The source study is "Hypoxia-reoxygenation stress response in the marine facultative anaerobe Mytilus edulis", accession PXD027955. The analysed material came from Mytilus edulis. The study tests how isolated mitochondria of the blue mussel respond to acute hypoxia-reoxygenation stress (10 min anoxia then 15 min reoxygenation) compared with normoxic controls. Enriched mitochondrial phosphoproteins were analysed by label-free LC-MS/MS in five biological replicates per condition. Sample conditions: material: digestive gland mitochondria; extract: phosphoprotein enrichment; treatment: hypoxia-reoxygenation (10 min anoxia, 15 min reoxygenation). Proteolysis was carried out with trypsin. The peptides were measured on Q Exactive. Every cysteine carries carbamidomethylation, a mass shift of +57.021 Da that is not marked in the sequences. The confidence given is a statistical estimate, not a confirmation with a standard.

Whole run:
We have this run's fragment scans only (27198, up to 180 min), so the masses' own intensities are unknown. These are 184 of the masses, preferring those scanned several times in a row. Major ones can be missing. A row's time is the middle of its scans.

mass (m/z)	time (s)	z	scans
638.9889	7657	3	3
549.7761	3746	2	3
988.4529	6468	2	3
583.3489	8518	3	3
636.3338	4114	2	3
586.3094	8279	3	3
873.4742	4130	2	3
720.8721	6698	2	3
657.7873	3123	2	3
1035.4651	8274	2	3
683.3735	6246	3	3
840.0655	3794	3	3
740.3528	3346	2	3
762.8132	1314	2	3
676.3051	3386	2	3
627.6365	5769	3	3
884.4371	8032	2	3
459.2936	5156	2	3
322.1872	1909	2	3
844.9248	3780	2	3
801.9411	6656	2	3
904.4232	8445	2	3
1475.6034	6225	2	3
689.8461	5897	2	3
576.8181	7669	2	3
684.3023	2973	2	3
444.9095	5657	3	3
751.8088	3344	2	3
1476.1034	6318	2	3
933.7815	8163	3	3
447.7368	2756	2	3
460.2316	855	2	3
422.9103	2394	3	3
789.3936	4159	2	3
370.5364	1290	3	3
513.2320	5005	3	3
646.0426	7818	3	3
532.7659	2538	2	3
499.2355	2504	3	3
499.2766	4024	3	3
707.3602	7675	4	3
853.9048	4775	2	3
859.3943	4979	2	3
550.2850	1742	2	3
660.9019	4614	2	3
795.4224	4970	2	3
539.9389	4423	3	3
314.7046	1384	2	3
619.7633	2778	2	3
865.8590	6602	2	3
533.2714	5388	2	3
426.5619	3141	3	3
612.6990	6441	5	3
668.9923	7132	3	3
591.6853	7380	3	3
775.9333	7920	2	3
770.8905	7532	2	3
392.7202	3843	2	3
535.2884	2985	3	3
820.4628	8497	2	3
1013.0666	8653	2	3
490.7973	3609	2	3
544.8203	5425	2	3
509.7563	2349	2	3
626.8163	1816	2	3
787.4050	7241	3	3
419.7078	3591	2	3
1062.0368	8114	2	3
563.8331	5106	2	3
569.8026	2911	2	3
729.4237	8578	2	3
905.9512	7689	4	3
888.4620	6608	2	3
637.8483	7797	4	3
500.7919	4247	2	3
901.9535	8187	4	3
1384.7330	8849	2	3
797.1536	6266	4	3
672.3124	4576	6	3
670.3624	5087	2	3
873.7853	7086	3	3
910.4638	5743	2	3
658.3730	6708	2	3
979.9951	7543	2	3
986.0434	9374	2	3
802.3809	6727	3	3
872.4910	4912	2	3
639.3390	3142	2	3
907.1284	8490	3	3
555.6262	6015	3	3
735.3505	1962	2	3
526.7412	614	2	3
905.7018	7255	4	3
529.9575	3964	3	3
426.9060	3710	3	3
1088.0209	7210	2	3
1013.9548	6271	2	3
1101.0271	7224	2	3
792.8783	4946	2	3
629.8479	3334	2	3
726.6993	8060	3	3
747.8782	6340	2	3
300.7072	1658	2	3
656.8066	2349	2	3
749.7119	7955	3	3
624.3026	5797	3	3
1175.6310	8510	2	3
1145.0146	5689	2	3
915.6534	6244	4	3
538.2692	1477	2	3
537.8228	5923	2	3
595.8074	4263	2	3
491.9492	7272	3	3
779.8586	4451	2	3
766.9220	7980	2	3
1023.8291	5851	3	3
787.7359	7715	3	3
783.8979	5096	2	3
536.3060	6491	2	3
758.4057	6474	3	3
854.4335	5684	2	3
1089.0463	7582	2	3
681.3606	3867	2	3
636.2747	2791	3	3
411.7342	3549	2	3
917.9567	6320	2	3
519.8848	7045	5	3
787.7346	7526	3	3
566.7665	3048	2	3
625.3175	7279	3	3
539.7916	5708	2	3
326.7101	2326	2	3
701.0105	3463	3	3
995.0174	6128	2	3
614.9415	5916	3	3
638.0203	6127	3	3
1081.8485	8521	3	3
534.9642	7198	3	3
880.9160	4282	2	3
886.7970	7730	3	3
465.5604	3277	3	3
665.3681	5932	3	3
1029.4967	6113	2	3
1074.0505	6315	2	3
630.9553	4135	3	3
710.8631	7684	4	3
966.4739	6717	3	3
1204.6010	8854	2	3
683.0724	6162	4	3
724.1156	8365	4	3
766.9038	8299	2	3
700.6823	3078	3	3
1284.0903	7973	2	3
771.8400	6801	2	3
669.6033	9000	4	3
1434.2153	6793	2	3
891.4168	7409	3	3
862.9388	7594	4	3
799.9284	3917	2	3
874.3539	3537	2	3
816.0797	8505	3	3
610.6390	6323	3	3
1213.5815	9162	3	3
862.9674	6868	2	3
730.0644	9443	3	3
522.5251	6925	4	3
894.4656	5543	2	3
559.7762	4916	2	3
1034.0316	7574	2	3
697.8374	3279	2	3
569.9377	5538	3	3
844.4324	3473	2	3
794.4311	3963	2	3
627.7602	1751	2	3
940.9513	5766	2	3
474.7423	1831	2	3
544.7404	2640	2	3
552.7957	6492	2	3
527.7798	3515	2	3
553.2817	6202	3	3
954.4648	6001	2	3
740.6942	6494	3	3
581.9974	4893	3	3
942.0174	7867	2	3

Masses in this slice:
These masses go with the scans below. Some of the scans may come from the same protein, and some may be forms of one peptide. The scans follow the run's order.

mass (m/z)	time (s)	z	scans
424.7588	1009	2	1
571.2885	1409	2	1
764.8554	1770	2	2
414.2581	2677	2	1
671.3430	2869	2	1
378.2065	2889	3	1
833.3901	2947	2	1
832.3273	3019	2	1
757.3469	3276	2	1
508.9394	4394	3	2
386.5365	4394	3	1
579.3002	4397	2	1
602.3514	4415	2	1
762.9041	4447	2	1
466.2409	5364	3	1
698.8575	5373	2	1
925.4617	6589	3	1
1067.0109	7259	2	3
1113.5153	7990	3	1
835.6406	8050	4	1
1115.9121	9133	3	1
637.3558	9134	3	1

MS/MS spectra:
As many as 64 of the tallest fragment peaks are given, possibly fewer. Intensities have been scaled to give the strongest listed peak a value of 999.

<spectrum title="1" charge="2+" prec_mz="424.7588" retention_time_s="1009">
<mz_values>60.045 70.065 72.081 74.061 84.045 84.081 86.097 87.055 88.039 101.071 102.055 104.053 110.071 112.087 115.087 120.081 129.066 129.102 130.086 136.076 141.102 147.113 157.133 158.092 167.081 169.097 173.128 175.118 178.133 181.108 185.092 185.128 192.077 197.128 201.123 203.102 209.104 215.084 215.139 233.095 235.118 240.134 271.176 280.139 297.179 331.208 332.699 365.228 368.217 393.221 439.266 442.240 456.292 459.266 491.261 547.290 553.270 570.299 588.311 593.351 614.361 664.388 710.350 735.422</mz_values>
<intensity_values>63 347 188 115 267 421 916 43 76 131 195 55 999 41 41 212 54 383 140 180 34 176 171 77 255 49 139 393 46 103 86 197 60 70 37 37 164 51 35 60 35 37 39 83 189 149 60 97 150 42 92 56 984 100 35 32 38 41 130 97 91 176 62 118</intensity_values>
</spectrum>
Assignments: 110.071 (imm. H); 456.292 (y4); 86.097 (imm. L/I); 175.118 (y1); 70.065 (imm. P); 185.128 (b2); 297.179 (y5++); 664.388 (y6); 157.133 (a2); 209.104 (internal AH); 368.217 (y7++); 735.422 (y7); 181.108 (internal AH-CO); 593.351 (y5); 365.228 (a4); 439.266 (y4-NH3); 280.139 (internal AAH); 158.092 (y1-NH3); 332.699 (y6++); 169.097 (internal PA); 393.221 (b4); 112.087 (imm. R-NH3); 271.176 (y2-NH3); 235.118 (internal HP); 141.102 (internal PA-CO)
Call: IAAHPALR - 99%

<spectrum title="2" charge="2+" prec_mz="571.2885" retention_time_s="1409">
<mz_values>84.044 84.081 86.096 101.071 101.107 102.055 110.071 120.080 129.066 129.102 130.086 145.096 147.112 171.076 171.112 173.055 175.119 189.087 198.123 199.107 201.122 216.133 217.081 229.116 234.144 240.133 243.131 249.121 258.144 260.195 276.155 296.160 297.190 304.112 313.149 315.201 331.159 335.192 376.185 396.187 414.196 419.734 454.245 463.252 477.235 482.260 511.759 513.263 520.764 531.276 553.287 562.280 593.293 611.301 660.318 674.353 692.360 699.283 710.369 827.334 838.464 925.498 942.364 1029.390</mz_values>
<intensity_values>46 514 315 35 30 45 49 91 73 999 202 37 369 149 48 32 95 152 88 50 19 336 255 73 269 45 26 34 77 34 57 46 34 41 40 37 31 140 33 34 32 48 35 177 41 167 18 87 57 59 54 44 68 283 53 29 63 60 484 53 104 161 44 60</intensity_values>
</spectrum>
Assignments: 129.102 (y1-H2O); 84.081 (imm. K-NH3); 710.369 (y6); 147.112 (y1); 216.133 (y2-H2O); 611.301 (y5); 234.144 (y2); 217.081 (b2); 130.086 (y1-NH3); 463.252 (y8++); 482.260 (y4); 925.498 (y8); 189.087 (a2); 335.192 (y3); 838.464 (y7); 120.080 (imm. F); 513.263 (b5-H2O); 229.116 (internal VE); 593.293 (y5-H2O); 692.360 (y6-H2O); 531.276 (b5); 520.764 (y9++); 660.318 (b6); 419.734 (y7++); 84.044 (imm. E-H2O); 102.055 (imm. E); 562.280 (prec-H2O++); 477.235 (internal VEFT); 304.112 (b3); 313.149 (internal DSK-H2O); 315.201 (internal SKV); 454.245 (y8-H2O++); 297.190 (internal SKV-H2O); 249.121 (internal FT); 376.185 (internal VEF); 414.196 (b4-H2O); 331.159 (internal DSK); 101.107 (imm. K); 201.122 (internal VE-CO); 511.759 (y9-H2O++)
Call: TDSKVEFTSK - 99%

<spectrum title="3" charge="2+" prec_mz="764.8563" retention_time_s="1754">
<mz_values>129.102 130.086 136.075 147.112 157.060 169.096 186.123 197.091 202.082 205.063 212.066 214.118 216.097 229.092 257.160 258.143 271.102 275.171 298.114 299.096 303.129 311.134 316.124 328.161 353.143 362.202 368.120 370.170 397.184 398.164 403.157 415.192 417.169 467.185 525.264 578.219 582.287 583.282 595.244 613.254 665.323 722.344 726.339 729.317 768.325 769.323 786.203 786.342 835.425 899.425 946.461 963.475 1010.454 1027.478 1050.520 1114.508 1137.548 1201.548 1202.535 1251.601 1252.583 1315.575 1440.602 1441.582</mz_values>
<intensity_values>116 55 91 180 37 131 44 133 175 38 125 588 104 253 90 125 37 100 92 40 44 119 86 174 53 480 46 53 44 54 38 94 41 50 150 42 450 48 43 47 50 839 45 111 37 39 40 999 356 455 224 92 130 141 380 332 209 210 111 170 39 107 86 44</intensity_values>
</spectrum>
Assignments: 786.342 (y7); 722.344 (y7-CH4SO); 214.118 (b2); 362.202 (y3); 899.425 (y8); 582.287 (y5); 1050.520 (y10-CH4SO); 835.425 (y8-CH4SO); 1114.508 (y10); 229.092 (internal NN); 1201.548 (y11); 1137.548 (y11-CH4SO); 147.112 (y1); 202.082 (internal NS); 328.161 (b3); 525.264 (y4); 1027.478 (y9); 197.091 (b2-NH3); 1010.454 (y9-NH3); 258.143 (y2-NH3); 311.134 (b3-NH3); 129.102 (y1-H2O); 729.317 (y6); 216.097 (internal SQ); 275.171 (y2); 415.192 (b4); 298.114 (internal NNS-H2O); 136.075 (imm. Y); 257.160 (y2-H2O); 316.124 (internal NNS); 130.086 (y1-NH3); 398.164 (b4-NH3); 665.323 (y6-CH4SO); 613.254 (b6-NH3); 726.339 (b7-NH3); 186.123 (a2); 397.184 (b4-H2O); 303.129 (internal SSQ); 417.169 (internal NSSQ); 403.157 (internal NNSS); 205.063 (internal GM[+15.9949]); 768.325 (y7-H2O)
Call: VNNSSQIGM[+15.9949]GYSQK - 99%

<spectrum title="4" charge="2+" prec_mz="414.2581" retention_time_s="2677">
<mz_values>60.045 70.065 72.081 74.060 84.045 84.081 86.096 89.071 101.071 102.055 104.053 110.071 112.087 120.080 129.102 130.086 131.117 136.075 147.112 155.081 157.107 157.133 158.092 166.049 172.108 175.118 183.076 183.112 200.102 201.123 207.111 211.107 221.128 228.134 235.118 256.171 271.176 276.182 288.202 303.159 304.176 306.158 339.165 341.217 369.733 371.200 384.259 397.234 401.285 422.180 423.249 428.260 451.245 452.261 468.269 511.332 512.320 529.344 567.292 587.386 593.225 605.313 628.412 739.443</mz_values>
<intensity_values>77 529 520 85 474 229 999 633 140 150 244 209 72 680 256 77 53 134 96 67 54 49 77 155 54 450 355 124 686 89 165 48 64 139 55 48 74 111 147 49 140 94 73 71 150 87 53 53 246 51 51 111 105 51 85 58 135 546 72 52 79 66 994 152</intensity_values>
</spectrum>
Assignments: 86.096 (imm. L/I); 628.412 (y5); 200.102 (b2); 529.344 (y4); 72.081 (imm. V); 84.045 (imm. Q-NH3); 175.118 (y1); 183.076 (b2-NH3); 401.285 (y3); 739.443 (y6-NH3); 288.202 (y2); 101.071 (imm. Q); 228.134 (internal QV); 512.320 (y4-NH3); 158.092 (y1-NH3); 271.176 (a3); 112.087 (imm. R-NH3); 341.217 (internal VQL); 511.332 (y4-H2O); 157.107 (y1-H2O); 172.108 (a2); 384.259 (y3-NH3)
Call: AQVQLLR - 99%

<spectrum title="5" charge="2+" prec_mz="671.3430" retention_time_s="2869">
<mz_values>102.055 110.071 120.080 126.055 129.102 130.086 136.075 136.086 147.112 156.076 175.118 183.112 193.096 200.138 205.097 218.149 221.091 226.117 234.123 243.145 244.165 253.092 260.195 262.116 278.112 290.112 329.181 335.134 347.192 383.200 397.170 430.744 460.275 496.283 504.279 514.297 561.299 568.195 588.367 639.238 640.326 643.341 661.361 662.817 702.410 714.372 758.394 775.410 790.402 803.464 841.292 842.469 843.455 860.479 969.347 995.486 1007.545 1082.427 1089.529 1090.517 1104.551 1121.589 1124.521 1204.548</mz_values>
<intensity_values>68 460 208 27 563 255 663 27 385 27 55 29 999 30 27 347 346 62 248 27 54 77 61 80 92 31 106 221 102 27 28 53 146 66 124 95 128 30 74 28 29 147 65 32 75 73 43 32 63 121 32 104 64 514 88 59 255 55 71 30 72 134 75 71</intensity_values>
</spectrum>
Assignments: 193.096 (a2); 136.075 (imm. Y); 129.102 (y1-H2O); 860.479 (y8); 147.112 (y1); 218.149 (y2); 221.091 (b2); 130.086 (y1-NH3); 1007.545 (y9); 234.123 (internal NF-CO); 335.134 (b3); 120.080 (imm. F); 460.275 (y4); 1121.589 (y10); 561.299 (y10++); 504.279 (y9++); 803.464 (y7); 329.181 (y3-H2O); 842.469 (y8-H2O); 347.192 (y3); 278.112 (internal YN); 262.116 (internal NF); 702.410 (y6); 1124.521 (b10); 588.367 (y5); 1104.551 (y10-NH3); 102.055 (imm. E); 843.455 (y8-NH3); 995.486 (b9); 430.744 (y8++); 200.138 (y2-H2O); 243.145 (internal NK); 205.097 (internal FG)
Call: GYNFGTNKLEAK - 99%

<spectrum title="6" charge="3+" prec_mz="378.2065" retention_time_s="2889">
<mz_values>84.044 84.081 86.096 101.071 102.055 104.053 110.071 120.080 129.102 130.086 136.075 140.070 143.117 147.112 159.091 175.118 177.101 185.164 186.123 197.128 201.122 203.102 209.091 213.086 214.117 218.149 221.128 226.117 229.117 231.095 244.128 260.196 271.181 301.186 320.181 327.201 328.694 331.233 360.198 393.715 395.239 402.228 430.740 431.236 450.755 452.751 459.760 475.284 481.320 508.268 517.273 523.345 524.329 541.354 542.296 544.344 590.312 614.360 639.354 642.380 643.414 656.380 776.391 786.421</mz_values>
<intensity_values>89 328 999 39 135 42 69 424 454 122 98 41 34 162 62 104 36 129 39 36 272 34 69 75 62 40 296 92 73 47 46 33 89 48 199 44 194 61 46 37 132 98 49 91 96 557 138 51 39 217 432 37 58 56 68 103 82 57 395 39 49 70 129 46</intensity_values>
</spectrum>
Assignments: 86.096 (imm. L/I); 129.102 (y1-H2O); 84.081 (imm. K-NH3); 201.122 (a2); 147.112 (y1); 776.391 (y7); 130.086 (y1-NH3); 590.312 (y6); 229.117 (b2); 159.091 (imm. W); 331.233 (y3); 475.284 (y5); 260.196 (y2)
Call: IDKWDGSAIK - 90%

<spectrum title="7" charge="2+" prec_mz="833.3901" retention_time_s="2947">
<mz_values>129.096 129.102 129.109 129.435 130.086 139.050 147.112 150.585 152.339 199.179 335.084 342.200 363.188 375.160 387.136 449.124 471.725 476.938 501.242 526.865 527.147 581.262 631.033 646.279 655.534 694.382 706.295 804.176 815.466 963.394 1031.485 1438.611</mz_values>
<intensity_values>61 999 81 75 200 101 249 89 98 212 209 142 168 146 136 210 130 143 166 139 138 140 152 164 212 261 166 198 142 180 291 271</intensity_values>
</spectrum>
Assignments: none made
Call: not identified

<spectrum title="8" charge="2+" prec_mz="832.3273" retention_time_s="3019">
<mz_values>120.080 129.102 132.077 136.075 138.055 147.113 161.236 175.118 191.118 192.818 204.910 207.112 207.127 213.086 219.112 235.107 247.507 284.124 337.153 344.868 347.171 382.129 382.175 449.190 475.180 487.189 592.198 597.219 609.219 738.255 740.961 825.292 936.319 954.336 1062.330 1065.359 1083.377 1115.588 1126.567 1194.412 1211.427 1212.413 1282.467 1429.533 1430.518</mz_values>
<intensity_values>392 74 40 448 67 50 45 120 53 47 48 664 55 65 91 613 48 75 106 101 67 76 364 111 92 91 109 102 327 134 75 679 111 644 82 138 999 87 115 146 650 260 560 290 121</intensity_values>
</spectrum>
Assignments: 1083.377 (y8); 825.292 (y6); 207.112 (a2); 1211.427 (y9); 954.336 (y7); 235.107 (b2); 1282.467 (y10); 136.075 (imm. Y); 120.080 (imm. F); 382.175 (b3); 609.219 (y4); 1429.533 (y11); 1194.412 (y9-NH3); 1065.359 (y8-H2O); 738.255 (y5); 175.118 (y1); 936.319 (y7-H2O); 449.190 (y3); 592.198 (y4-NH3); 597.219 (y9-H2O++); 219.112 (internal FA); 347.171 (internal FAQ); 191.118 (internal FA-CO)
Call: AYFAQEESECCNR - 99%

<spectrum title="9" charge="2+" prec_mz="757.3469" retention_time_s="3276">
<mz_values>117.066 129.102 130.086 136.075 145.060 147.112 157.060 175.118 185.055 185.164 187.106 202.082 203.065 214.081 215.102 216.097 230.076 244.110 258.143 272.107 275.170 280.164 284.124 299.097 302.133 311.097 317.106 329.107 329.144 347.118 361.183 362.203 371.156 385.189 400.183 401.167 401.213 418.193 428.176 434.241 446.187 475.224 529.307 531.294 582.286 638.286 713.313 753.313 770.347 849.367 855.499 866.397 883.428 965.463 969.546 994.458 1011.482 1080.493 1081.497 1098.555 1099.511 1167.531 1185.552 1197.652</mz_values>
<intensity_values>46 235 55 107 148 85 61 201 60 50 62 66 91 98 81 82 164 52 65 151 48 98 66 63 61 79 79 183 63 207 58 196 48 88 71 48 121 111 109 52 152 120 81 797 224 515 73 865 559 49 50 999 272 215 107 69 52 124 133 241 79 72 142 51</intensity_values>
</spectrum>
Compared with scan 3, this peptide measures about 15.02 Da lighter. The peaks in common include that scan's y1, y2, y3 and y5.
Assignments: 866.397 (y8-NH3); 770.347 (y7); 883.428 (y8); 129.102 (y1-H2O); 582.286 (y5); 362.203 (y3); 230.076 (internal N[+0.9840]N); 1185.552 (y11); 1081.497 (y10-NH3); 136.075 (imm. Y); 147.112 (y1); 216.097 (internal SQ); 215.102 (b2); 317.106 (internal N[+0.9840]NS); 1167.531 (y11-H2O); 994.458 (y9-NH3); 202.082 (internal NS); 258.143 (y2-NH3); 299.097 (internal N[+0.9840]NS-H2O); 329.144 (b3); 187.106 (a2); 130.086 (y1-NH3); 1011.482 (y9); 275.170 (y2)
Call: VN[+0.9840]NSSQIGMGYSQK - 98%

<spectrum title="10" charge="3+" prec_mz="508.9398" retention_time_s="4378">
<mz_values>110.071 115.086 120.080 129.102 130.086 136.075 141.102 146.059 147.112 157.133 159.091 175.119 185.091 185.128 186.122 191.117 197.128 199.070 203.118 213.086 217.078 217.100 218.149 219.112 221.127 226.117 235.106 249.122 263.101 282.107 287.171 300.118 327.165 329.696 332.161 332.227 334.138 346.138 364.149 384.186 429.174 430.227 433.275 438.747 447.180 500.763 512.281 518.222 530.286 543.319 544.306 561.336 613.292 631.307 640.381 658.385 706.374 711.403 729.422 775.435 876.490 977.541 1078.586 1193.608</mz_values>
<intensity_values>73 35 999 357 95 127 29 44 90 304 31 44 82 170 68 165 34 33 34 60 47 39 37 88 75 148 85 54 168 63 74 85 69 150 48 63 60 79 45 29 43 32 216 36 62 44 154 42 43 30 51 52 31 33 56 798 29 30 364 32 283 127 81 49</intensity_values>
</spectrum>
Assignments: 120.080 (imm. F); 658.385 (y6); 729.422 (y7); 129.102 (y1-H2O); 157.133 (a2); 876.490 (y8); 433.275 (y4); 185.128 (b2); 263.101 (internal FD); 191.117 (internal AF-CO); 512.281 (internal PQTGK); 329.696 (y6++); 226.117 (internal PQ); 977.541 (y9); 130.086 (y1-NH3); 147.112 (y1); 219.112 (internal AF); 235.106 (internal FD-CO); 1078.586 (y10); 346.138 (internal FDT-H2O); 221.127 (internal TF-CO); 287.171 (internal TGK); 327.165 (internal PQT); 186.122 (internal GK); 332.227 (y3); 334.138 (internal AFD); 640.381 (y6-H2O); 249.122 (internal TF); 561.336 (y5); 544.306 (y5-NH3); 1193.608 (y11); 364.149 (internal FDT); 438.747 (y8++); 631.307 (b6-H2O); 543.319 (y5-H2O); 384.186 (internal PQTG)
Call: LAFDTTFAPQTGKK - 99%

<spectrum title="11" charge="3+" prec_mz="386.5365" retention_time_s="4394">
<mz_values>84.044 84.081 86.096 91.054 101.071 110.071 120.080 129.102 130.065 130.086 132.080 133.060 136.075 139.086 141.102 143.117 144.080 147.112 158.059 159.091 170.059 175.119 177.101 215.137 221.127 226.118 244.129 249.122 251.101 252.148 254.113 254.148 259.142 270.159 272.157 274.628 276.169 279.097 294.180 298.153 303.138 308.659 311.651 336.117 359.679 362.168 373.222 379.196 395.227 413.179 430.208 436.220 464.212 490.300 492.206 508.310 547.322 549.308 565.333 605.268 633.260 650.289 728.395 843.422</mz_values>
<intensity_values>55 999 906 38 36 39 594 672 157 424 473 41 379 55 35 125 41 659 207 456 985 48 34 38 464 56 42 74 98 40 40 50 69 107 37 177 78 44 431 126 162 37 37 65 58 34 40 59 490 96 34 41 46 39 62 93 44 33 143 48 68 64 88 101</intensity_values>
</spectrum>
Assignments: 84.081 (imm. K-NH3); 86.096 (imm. L/I); 129.102 (y1-H2O); 147.112 (y1); 120.080 (imm. F); 395.227 (y3); 221.127 (internal TF-CO); 159.091 (imm. W); 294.180 (y2); 130.086 (y1-NH3); 136.075 (imm. Y); 565.333 (y5); 298.153 (b2-NH3); 843.422 (y7); 251.101 (internal DY-CO); 413.179 (b3-NH3); 508.310 (y4); 728.395 (y6); 276.169 (y2-H2O); 249.122 (internal TF); 633.260 (b5-NH3); 336.117 (internal DYG); 650.289 (b5); 254.148 (internal GLT-H2O); 464.212 (internal KDYG); 547.322 (y5-H2O); 279.097 (internal DY); 244.129 (internal KD); 490.300 (y4-H2O); 215.137 (internal LT); 272.157 (internal GLT); 430.208 (b3)
Call: WKDYGLTFK - 99%

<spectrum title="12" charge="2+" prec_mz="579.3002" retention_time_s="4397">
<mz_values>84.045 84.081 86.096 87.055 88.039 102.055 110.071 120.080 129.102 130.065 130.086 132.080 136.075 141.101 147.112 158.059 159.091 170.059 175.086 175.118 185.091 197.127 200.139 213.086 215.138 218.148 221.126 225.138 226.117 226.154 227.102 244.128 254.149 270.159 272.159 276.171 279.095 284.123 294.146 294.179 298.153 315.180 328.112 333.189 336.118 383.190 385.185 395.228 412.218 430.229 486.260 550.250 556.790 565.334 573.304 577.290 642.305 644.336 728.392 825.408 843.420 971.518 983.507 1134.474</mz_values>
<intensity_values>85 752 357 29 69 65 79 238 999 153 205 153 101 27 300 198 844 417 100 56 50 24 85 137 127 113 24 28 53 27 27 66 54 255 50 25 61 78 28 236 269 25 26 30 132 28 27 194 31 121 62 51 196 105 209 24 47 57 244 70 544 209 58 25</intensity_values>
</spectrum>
The same neutral mass as scan 11, in a different charge state and at about the same time. Recurring here: scan 11's y1, y2, y3, y5, y6 and y7.
Assignments: 129.102 (y1-H2O); 159.091 (imm. W); 84.081 (imm. K-NH3); 843.420 (y7); 86.096 (imm. L/I); 147.112 (y1); 298.153 (b2-NH3); 728.392 (y6); 120.080 (imm. F); 294.179 (y2); 971.518 (y8); 130.086 (y1-NH3); 395.228 (y3); 336.118 (internal DYG); 215.138 (internal LT); 565.334 (y5); 136.075 (imm. Y); 825.408 (y7-H2O); 88.039 (imm. D); 244.128 (internal KD); 486.260 (y8++); 279.095 (internal DY); 254.149 (internal GLT-H2O); 272.159 (internal GLT); 315.180 (b2); 276.171 (y2-H2O); 197.127 (internal LT-H2O)
Call: WKDYGLTFK - 99%

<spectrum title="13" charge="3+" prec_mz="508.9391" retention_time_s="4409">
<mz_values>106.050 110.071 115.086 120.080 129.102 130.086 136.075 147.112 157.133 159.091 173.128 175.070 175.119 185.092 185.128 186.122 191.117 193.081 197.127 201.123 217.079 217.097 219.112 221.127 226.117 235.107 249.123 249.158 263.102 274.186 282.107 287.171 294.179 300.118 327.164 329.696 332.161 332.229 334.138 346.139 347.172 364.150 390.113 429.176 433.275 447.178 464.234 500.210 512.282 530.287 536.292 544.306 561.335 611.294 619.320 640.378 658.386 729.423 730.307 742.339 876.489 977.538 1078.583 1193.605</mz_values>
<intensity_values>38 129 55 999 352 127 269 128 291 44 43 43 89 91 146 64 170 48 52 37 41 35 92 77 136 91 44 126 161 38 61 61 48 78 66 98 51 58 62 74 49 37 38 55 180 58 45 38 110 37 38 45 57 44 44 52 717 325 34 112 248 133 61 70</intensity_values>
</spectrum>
Same precursor as scan 10. Shared peaks include that scan's y4, y5, y6, y6++, y7, y8, y9 and y10.
Assignments: 120.080 (imm. F); 658.386 (y6); 129.102 (y1-H2O); 729.423 (y7); 157.133 (a2); 876.489 (y8); 433.275 (y4); 191.117 (internal AF-CO); 263.102 (internal FD); 185.128 (b2); 226.117 (internal PQ); 977.538 (y9); 147.112 (y1); 130.086 (y1-NH3); 512.282 (internal PQTGK); 329.696 (y6++); 219.112 (internal AF); 235.107 (internal FD-CO); 221.127 (internal TF-CO); 346.139 (internal FDT-H2O); 327.164 (internal PQT); 186.122 (internal GK); 334.138 (internal AFD); 1078.583 (y10); 287.171 (internal TGK); 332.229 (y3); 561.335 (y5); 640.378 (y6-H2O); 544.306 (y5-NH3); 249.123 (internal TF); 364.150 (internal FDT)
Call: LAFDTTFAPQTGKK - 99%

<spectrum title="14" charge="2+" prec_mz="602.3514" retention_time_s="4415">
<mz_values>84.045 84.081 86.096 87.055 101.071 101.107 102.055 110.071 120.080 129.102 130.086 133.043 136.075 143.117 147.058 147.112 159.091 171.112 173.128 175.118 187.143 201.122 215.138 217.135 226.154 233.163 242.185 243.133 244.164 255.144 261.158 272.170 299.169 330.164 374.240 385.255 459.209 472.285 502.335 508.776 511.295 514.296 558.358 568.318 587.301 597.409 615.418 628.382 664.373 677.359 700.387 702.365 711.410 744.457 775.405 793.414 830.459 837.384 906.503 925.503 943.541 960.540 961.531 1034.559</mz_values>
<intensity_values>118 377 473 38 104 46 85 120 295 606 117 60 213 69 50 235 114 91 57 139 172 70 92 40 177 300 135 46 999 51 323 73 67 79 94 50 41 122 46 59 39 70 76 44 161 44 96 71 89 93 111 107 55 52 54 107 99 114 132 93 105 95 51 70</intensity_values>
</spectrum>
Assignments: 244.164 (y2); 129.102 (y1-H2O); 86.096 (imm. L/I); 84.081 (imm. K-NH3); 261.158 (b2); 233.163 (a2); 120.080 (imm. F); 147.112 (y1); 226.154 (y2-H2O); 242.185 (internal LK); 84.045 (imm. E-H2O); 130.086 (y1-NH3); 702.365 (y6); 943.541 (y8); 830.459 (y7); 615.418 (b5); 960.540 (b8); 374.240 (b3); 215.138 (internal LE-CO); 102.055 (imm. E); 744.457 (b6); 243.133 (internal LE); 502.335 (b4); 101.107 (imm. K); 597.409 (b5-H2O); 459.209 (internal LETD)
Call: LFLKLETDPK - 75%

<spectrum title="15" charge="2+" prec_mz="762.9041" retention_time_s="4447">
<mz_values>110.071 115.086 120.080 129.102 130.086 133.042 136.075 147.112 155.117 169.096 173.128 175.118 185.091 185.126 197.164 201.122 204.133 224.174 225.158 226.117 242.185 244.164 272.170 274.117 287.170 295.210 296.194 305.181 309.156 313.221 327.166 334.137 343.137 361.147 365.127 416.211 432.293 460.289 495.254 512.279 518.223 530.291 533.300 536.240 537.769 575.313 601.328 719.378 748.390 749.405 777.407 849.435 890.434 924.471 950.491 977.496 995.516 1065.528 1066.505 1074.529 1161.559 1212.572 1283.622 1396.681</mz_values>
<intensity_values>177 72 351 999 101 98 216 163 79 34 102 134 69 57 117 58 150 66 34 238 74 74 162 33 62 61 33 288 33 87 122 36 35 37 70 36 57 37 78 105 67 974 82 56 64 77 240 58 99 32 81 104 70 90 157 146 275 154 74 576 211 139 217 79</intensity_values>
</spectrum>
Assignments: 129.102 (y1-H2O); 530.291 (y5); 120.080 (imm. F); 305.181 (y3); 995.516 (b9); 601.328 (y6); 226.117 (internal PQ); 1283.622 (y12); 147.112 (y1); 950.491 (y9); 1065.528 (y10); 204.133 (y2); 977.496 (b9-H2O); 1212.572 (y11); 327.166 (internal PQT); 512.279 (y5-H2O); 849.435 (y8); 130.086 (y1-NH3); 748.390 (y7); 924.471 (b8); 313.221 (b3); 777.407 (b7); 1396.681 (y13); 575.313 (b5); 242.185 (b2); 224.174 (b2-H2O); 287.170 (y3-H2O); 295.210 (b3-H2O); 432.293 (a4); 185.126 (internal LA); 460.289 (b4); 416.211 (y4-NH3); 334.137 (internal AFD); 169.096 (internal AP); 225.158 (b2-NH3); 309.156 (internal PQT-H2O); 296.194 (b3-NH3)
Call: KLAFDTTFAPQTGK - 99%

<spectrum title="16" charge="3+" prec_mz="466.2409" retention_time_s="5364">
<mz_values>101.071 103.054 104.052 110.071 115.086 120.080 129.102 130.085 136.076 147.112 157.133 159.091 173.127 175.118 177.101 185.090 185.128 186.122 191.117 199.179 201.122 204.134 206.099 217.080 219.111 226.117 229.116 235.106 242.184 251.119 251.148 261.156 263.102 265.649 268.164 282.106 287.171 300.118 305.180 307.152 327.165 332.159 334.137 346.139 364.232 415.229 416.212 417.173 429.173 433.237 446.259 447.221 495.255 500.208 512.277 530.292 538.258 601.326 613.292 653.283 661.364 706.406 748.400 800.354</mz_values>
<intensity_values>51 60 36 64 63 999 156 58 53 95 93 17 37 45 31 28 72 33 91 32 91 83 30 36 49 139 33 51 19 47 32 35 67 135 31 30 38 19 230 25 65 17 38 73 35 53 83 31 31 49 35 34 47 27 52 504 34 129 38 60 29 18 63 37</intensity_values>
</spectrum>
Against scan 15, this peptide measures about 128.09 Da lighter. The peaks in common include scan 15's y1, y2, y3, y5, y6 and y7. Shifted by that mass: scan 15's b3 to 185.128 (b2 here), b5 to 447.221 (b4 here).
Assignments: 120.080 (imm. F); 530.292 (y5); 305.180 (y3); 129.102 (y1-H2O); 226.117 (internal PQ); 265.649 (y5++); 601.326 (y6); 147.112 (y1); 157.133 (a2); 191.117 (internal AF-CO); 416.212 (y4-NH3); 204.134 (y2); 185.128 (b2); 263.102 (internal FD); 327.165 (internal PQT); 748.400 (y7); 130.085 (y1-NH3); 415.229 (y4-H2O); 512.277 (y5-H2O); 101.071 (imm. Q); 235.106 (internal FD-CO); 219.111 (internal AF); 433.237 (y4); 334.137 (internal AFD); 287.171 (y3-H2O); 217.080 (internal DT); 447.221 (b4); 186.122 (y2-H2O)
Call: LAFDTTFAPQTGK - 99%

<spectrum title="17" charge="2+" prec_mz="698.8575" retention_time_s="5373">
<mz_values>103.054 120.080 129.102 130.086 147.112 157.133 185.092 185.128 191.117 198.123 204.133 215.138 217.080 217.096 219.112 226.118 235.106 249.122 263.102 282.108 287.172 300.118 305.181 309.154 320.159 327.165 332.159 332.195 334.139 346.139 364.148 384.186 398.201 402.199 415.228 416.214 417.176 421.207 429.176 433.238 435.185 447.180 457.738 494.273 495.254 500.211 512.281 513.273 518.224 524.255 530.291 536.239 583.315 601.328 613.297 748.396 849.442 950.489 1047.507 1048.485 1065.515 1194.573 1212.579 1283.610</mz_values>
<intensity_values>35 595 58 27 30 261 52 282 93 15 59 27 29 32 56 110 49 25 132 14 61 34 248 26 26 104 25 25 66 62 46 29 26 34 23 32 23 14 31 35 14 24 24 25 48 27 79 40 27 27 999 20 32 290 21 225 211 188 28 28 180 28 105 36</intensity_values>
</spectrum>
Same neutral mass as scan 16, at another charge and at about the same time. Shared peaks include that scan's b2, y1, y2, y3, y4, y5, y6 and y7.
Assignments: 530.291 (y5); 120.080 (imm. F); 601.328 (y6); 185.128 (b2); 157.133 (a2); 305.181 (y3); 748.396 (y7); 849.442 (y8); 950.489 (y9); 1065.515 (y10); 263.102 (internal FD); 226.118 (internal PQ); 1212.579 (y11); 327.165 (internal PQT); 191.117 (internal AF-CO); 512.281 (y5-H2O); 334.139 (internal AFD); 346.139 (internal FDT-H2O); 287.172 (y3-H2O); 204.133 (y2); 129.102 (y1-H2O); 219.112 (internal AF); 235.106 (internal FD-CO); 364.148 (internal FDT); 1283.610 (y12); 433.238 (y4); 416.214 (y4-NH3); 583.315 (y6-H2O); 147.112 (y1); 384.186 (internal PQTG); 217.080 (internal DT); 1194.573 (y11-H2O); 1047.507 (y10-H2O); 1048.485 (y10-NH3); 524.255 (y10-H2O++); 130.086 (y1-NH3); 320.159 (internal TFA); 398.201 (internal APQT); 309.154 (internal PQT-H2O); 332.195 (b3); 249.122 (internal TF); 415.228 (y4-H2O); 198.123 (internal PQ-CO); 435.185 (internal AFDT); 421.207 (internal TTFA)
Call: LAFDTTFAPQTGK - 99%

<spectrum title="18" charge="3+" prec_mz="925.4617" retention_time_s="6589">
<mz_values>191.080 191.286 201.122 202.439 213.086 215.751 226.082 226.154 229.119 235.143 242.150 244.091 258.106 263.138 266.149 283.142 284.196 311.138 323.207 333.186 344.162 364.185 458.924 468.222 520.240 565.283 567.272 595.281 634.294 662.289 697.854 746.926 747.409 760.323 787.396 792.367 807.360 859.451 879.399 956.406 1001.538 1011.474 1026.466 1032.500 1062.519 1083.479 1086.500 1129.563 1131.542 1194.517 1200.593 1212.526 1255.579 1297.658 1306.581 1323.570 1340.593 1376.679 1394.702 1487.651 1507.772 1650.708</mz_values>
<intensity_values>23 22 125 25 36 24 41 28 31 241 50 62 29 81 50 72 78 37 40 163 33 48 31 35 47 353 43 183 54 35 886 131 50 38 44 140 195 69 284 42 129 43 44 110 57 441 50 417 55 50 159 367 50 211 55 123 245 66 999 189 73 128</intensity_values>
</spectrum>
Assignments: 1394.702 (y13); 697.854 (y13++); 1129.563 (y10); 565.283 (y10++); 235.143 (a2); 1297.658 (y12); 807.360 (y7); 595.281 (y5); 333.186 (y3); 1200.593 (y11); 201.122 (internal VE-CO); 1032.500 (y9); 263.138 (b2); 284.196 (internal GII); 1507.772 (y14); 1376.679 (y13-H2O); 244.091 (internal EN); 266.149 (internal PPA); 242.150 (internal AGI); 364.185 (a3); 226.082 (internal EN-H2O); 323.207 (internal PPK); 213.086 (internal PD); 229.119 (internal VE); 226.154 (internal PK)
Call: YVENEDYAGIIIPPAPPKPDFDASR - 90%

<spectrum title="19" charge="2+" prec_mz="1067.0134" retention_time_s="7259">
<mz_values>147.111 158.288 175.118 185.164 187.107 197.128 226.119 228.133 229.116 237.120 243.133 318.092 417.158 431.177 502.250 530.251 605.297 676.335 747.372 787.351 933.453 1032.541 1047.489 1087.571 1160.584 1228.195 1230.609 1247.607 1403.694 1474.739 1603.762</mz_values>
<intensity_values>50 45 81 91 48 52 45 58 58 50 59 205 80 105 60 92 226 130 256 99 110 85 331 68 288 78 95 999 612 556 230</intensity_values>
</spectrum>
Assignments: 1247.607 (y12); 1403.694 (y14); 1474.739 (y15); 1047.489 (y10); 1160.584 (y11); 747.372 (y8); 1603.762 (y16); 605.297 (y6); 318.092 (internal SDD); 676.335 (y7); 933.453 (y9); 431.177 (internal SDDL); 787.351 (b8); 530.251 (b5); 175.118 (y1); 417.158 (b4); 502.250 (a5); 243.133 (internal LE); 228.133 (internal LN); 229.116 (internal DL); 187.107 (b2)
Call: VSDDLEAGVSLNWAAGSNATR - 99%

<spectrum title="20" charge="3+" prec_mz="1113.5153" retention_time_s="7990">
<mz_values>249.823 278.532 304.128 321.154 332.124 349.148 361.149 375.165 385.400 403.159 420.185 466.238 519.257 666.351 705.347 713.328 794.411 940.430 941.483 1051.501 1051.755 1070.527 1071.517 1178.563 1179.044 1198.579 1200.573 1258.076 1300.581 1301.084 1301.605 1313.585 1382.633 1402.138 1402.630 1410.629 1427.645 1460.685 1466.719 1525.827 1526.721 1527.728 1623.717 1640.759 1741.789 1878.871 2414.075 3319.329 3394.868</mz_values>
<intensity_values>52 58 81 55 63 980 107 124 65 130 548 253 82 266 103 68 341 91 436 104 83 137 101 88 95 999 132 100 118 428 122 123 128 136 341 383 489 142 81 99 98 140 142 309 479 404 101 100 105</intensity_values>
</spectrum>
Assignments: 1198.579 (y11); 349.148 (b3); 420.185 (b4); 1427.645 (y13); 1741.789 (y16); 941.483 (y8); 1878.871 (y17); 1410.629 (y26++); 794.411 (y7); 1402.630 (y26-NH3++ iso1); 1640.759 (y15); 666.351 (y5); 466.238 (y3); 1460.685 (b14); 1623.717 (y15-NH3); 1527.728 (y14 iso1); 1070.527 (y9); 1402.138 (y26-NH3++); 403.159 (b4-NH3); 1313.585 (y12); 1300.581 (y24++); 1526.721 (y14); 519.257 (b5); 332.124 (b3-NH3); 321.154 (a3)
Call: SNFAVGYSTGDFTLHTNVNDGAEFGASIYQR - 99%

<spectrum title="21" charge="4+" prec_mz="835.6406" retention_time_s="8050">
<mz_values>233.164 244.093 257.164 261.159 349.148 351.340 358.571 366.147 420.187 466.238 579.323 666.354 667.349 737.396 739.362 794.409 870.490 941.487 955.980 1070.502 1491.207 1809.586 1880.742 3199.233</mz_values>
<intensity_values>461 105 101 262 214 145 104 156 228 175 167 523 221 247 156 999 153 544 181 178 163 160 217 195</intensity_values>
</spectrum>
Assignments: 794.409 (y7); 941.487 (y8); 666.354 (y5); 737.396 (y6); 420.187 (b4); 349.148 (b3); 466.238 (y3); 579.323 (y4); 244.093 (internal DGA)
Call: SNFAVGYSTGDFTLHTNVNDGAEFGASIYQR selected as M+1 - 85%

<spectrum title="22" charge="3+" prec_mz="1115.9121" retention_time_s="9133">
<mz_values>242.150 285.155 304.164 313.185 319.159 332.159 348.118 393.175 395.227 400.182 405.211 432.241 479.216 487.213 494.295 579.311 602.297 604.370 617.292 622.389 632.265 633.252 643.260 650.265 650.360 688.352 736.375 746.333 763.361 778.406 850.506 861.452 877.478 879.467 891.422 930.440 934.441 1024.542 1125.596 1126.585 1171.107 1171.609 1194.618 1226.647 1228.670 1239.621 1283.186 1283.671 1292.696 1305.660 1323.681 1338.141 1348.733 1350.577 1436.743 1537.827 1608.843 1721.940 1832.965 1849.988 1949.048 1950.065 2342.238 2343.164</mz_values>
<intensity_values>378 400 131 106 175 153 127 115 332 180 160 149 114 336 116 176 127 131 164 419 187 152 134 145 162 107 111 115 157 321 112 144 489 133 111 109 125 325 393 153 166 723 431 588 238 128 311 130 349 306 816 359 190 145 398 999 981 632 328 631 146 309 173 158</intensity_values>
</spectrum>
Assignments: 1537.827 (y13); 1608.843 (y14); 1323.681 (y11); 1171.609 (y21++ iso1); 1721.940 (y15); 1849.988 (y16); 1194.618 (y10); 622.389 (y5); 285.155 (b3); 1436.743 (y12); 242.150 (internal IQ); 487.213 (b5); 395.227 (y3); 1832.965 (y16-NH3); 1283.186 (y23-NH3++); 1950.065 (y17 iso1); 1305.660 (y11-H2O); 632.265 (b6-H2O); 400.182 (b4); 1171.107 (y21++); 405.211 (internal YIQ); 763.361 (b7); 633.252 (b6-NH3); 1949.048 (y17); 304.164 (internal GFV); 604.370 (y5-H2O); 494.295 (y4); 746.333 (b7-NH3); 393.175 (internal STGF); 479.216 (internal DSYI); 850.506 (y7); 891.422 (b8); 313.185 (internal QLA)
Call: NVADSYIQISTGFVQLATIENTELDKVFTK selected as M+1 - 95%

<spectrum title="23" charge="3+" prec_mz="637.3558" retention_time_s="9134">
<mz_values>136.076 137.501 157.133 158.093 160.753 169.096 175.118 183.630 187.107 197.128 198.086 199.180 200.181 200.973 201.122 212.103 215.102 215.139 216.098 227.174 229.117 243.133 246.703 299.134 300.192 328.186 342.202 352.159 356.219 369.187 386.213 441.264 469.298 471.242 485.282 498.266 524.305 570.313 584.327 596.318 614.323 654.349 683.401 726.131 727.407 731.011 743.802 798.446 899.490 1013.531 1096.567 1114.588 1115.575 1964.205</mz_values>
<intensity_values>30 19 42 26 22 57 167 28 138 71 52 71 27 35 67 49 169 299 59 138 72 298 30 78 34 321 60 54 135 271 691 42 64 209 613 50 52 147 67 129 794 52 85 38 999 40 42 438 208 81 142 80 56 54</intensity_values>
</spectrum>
Assignments: 727.407 (y6); 614.323 (y5); 386.213 (y3); 485.282 (y4); 798.446 (y7); 328.186 (b3); 215.139 (internal LT); 243.133 (internal LE); 369.187 (y3-NH3); 471.242 (internal DLLE); 899.490 (y8); 215.102 (b2); 175.118 (y1); 570.313 (b5); 1096.567 (y10-H2O); 187.107 (a2); 227.174 (internal LL); 356.219 (internal LLE); 596.318 (y5-H2O); 683.401 (b6); 1013.531 (y9); 1114.588 (y10); 229.117 (internal DL); 197.128 (internal VP); 199.180 (internal LL-CO); 201.122 (internal DL-CO); 469.298 (internal LLEI); 342.202 (internal DLL); 216.098 (internal TN); 198.086 (internal TN-H2O); 498.266 (y9-H2O++); 212.103 (internal PN); 300.192 (a3); 158.093 (y1-NH3)
Call: VDLLEILTNTALEVPNR - 99%

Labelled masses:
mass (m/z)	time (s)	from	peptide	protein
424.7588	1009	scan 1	IAAHPALR	SNX5_6_32 (A0A8S3TJB8)
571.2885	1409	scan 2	TDSKVEFTSK	VDAC2 (A0A8S3SPQ5)
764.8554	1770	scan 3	VNNSSQIGM[+15.9949]GYSQK	VDAC2 (A0A8S3SPQ5)
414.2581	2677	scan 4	AQVQLLR	SNX5_6_32 (A0A8S3TJB8)
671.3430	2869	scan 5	GYNFGTNKLEAK	VDAC2 (A0A8S3SPQ5)
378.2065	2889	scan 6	IDKWDGSAIK	Signal peptidase complex subunit 2 (A0A8S3RX54)
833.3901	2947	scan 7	not assigned	-
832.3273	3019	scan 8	AYFAQEESECCNR	Phospholipid scramblase (A0A8S3U189)
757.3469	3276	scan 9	VN[+0.9840]NSSQIGMGYSQK	VDAC2 (A0A8S3SPQ5)
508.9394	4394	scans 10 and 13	LAFDTTFAPQTGKK	VDAC2 (A0A8S3SPQ5)
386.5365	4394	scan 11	WKDYGLTFK	VDAC2 (A0A8S3SPQ5)
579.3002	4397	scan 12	WKDYGLTFK	VDAC2 (A0A8S3SPQ5)
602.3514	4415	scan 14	LFLKLETDPK (uncertain)	-
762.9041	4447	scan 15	KLAFDTTFAPQTGK	VDAC2 (A0A8S3SPQ5)
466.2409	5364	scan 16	LAFDTTFAPQTGK	VDAC2 (A0A8S3SPQ5)
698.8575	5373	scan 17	LAFDTTFAPQTGK	VDAC2 (A0A8S3SPQ5)
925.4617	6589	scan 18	YVENEDYAGIIIPPAPPKPDFDASR	SNX5_6_32 (A0A8S3TJB8)
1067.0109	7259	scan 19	VSDDLEAGVSLNWAAGSNATR	VDAC2 (A0A8S3SPQ5)
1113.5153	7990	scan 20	SNFAVGYSTGDFTLHTNVNDGAEFGASIYQR	VDAC2 (A0A8S3SPQ5)
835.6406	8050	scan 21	SNFAVGYSTGDFTLHTNVNDGAEFGASIYQR selected as M+1	VDAC2 (A0A8S3SPQ5)
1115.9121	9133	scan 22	NVADSYIQISTGFVQLATIENTELDKVFTK selected as M+1	SNX5_6_32 (A0A8S3TJB8)
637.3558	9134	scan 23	VDLLEILTNTALEVPNR	Phospholipid scramblase (A0A8S3U189)

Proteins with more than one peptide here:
- Scans 1, 4, 18 and 22: 4 peptides of SNX5_6_32 (MEDL_42952, A0A8S3TJB8). These scans cover residues 348-372, 419-426, 508-537 and 658-664 of its 674 residues.
- Scans 2, 3, 5, 9, 10, 11, 12, 13, 15, 16, 17, 19, 20 and 21: 9 peptides of VDAC2 (MEDL_32492, A0A8S3SPQ5). These scans cover residues 59-70, 73-82, 102-110, 134-148, 205-256 and 275-288 of its 321 residues.
- Scans 8 and 23: 2 peptides of Phospholipid scramblase (MEDL_50107, A0A8S3U189). These scans cover residues 46-62 and 73-85 of its 255 residues.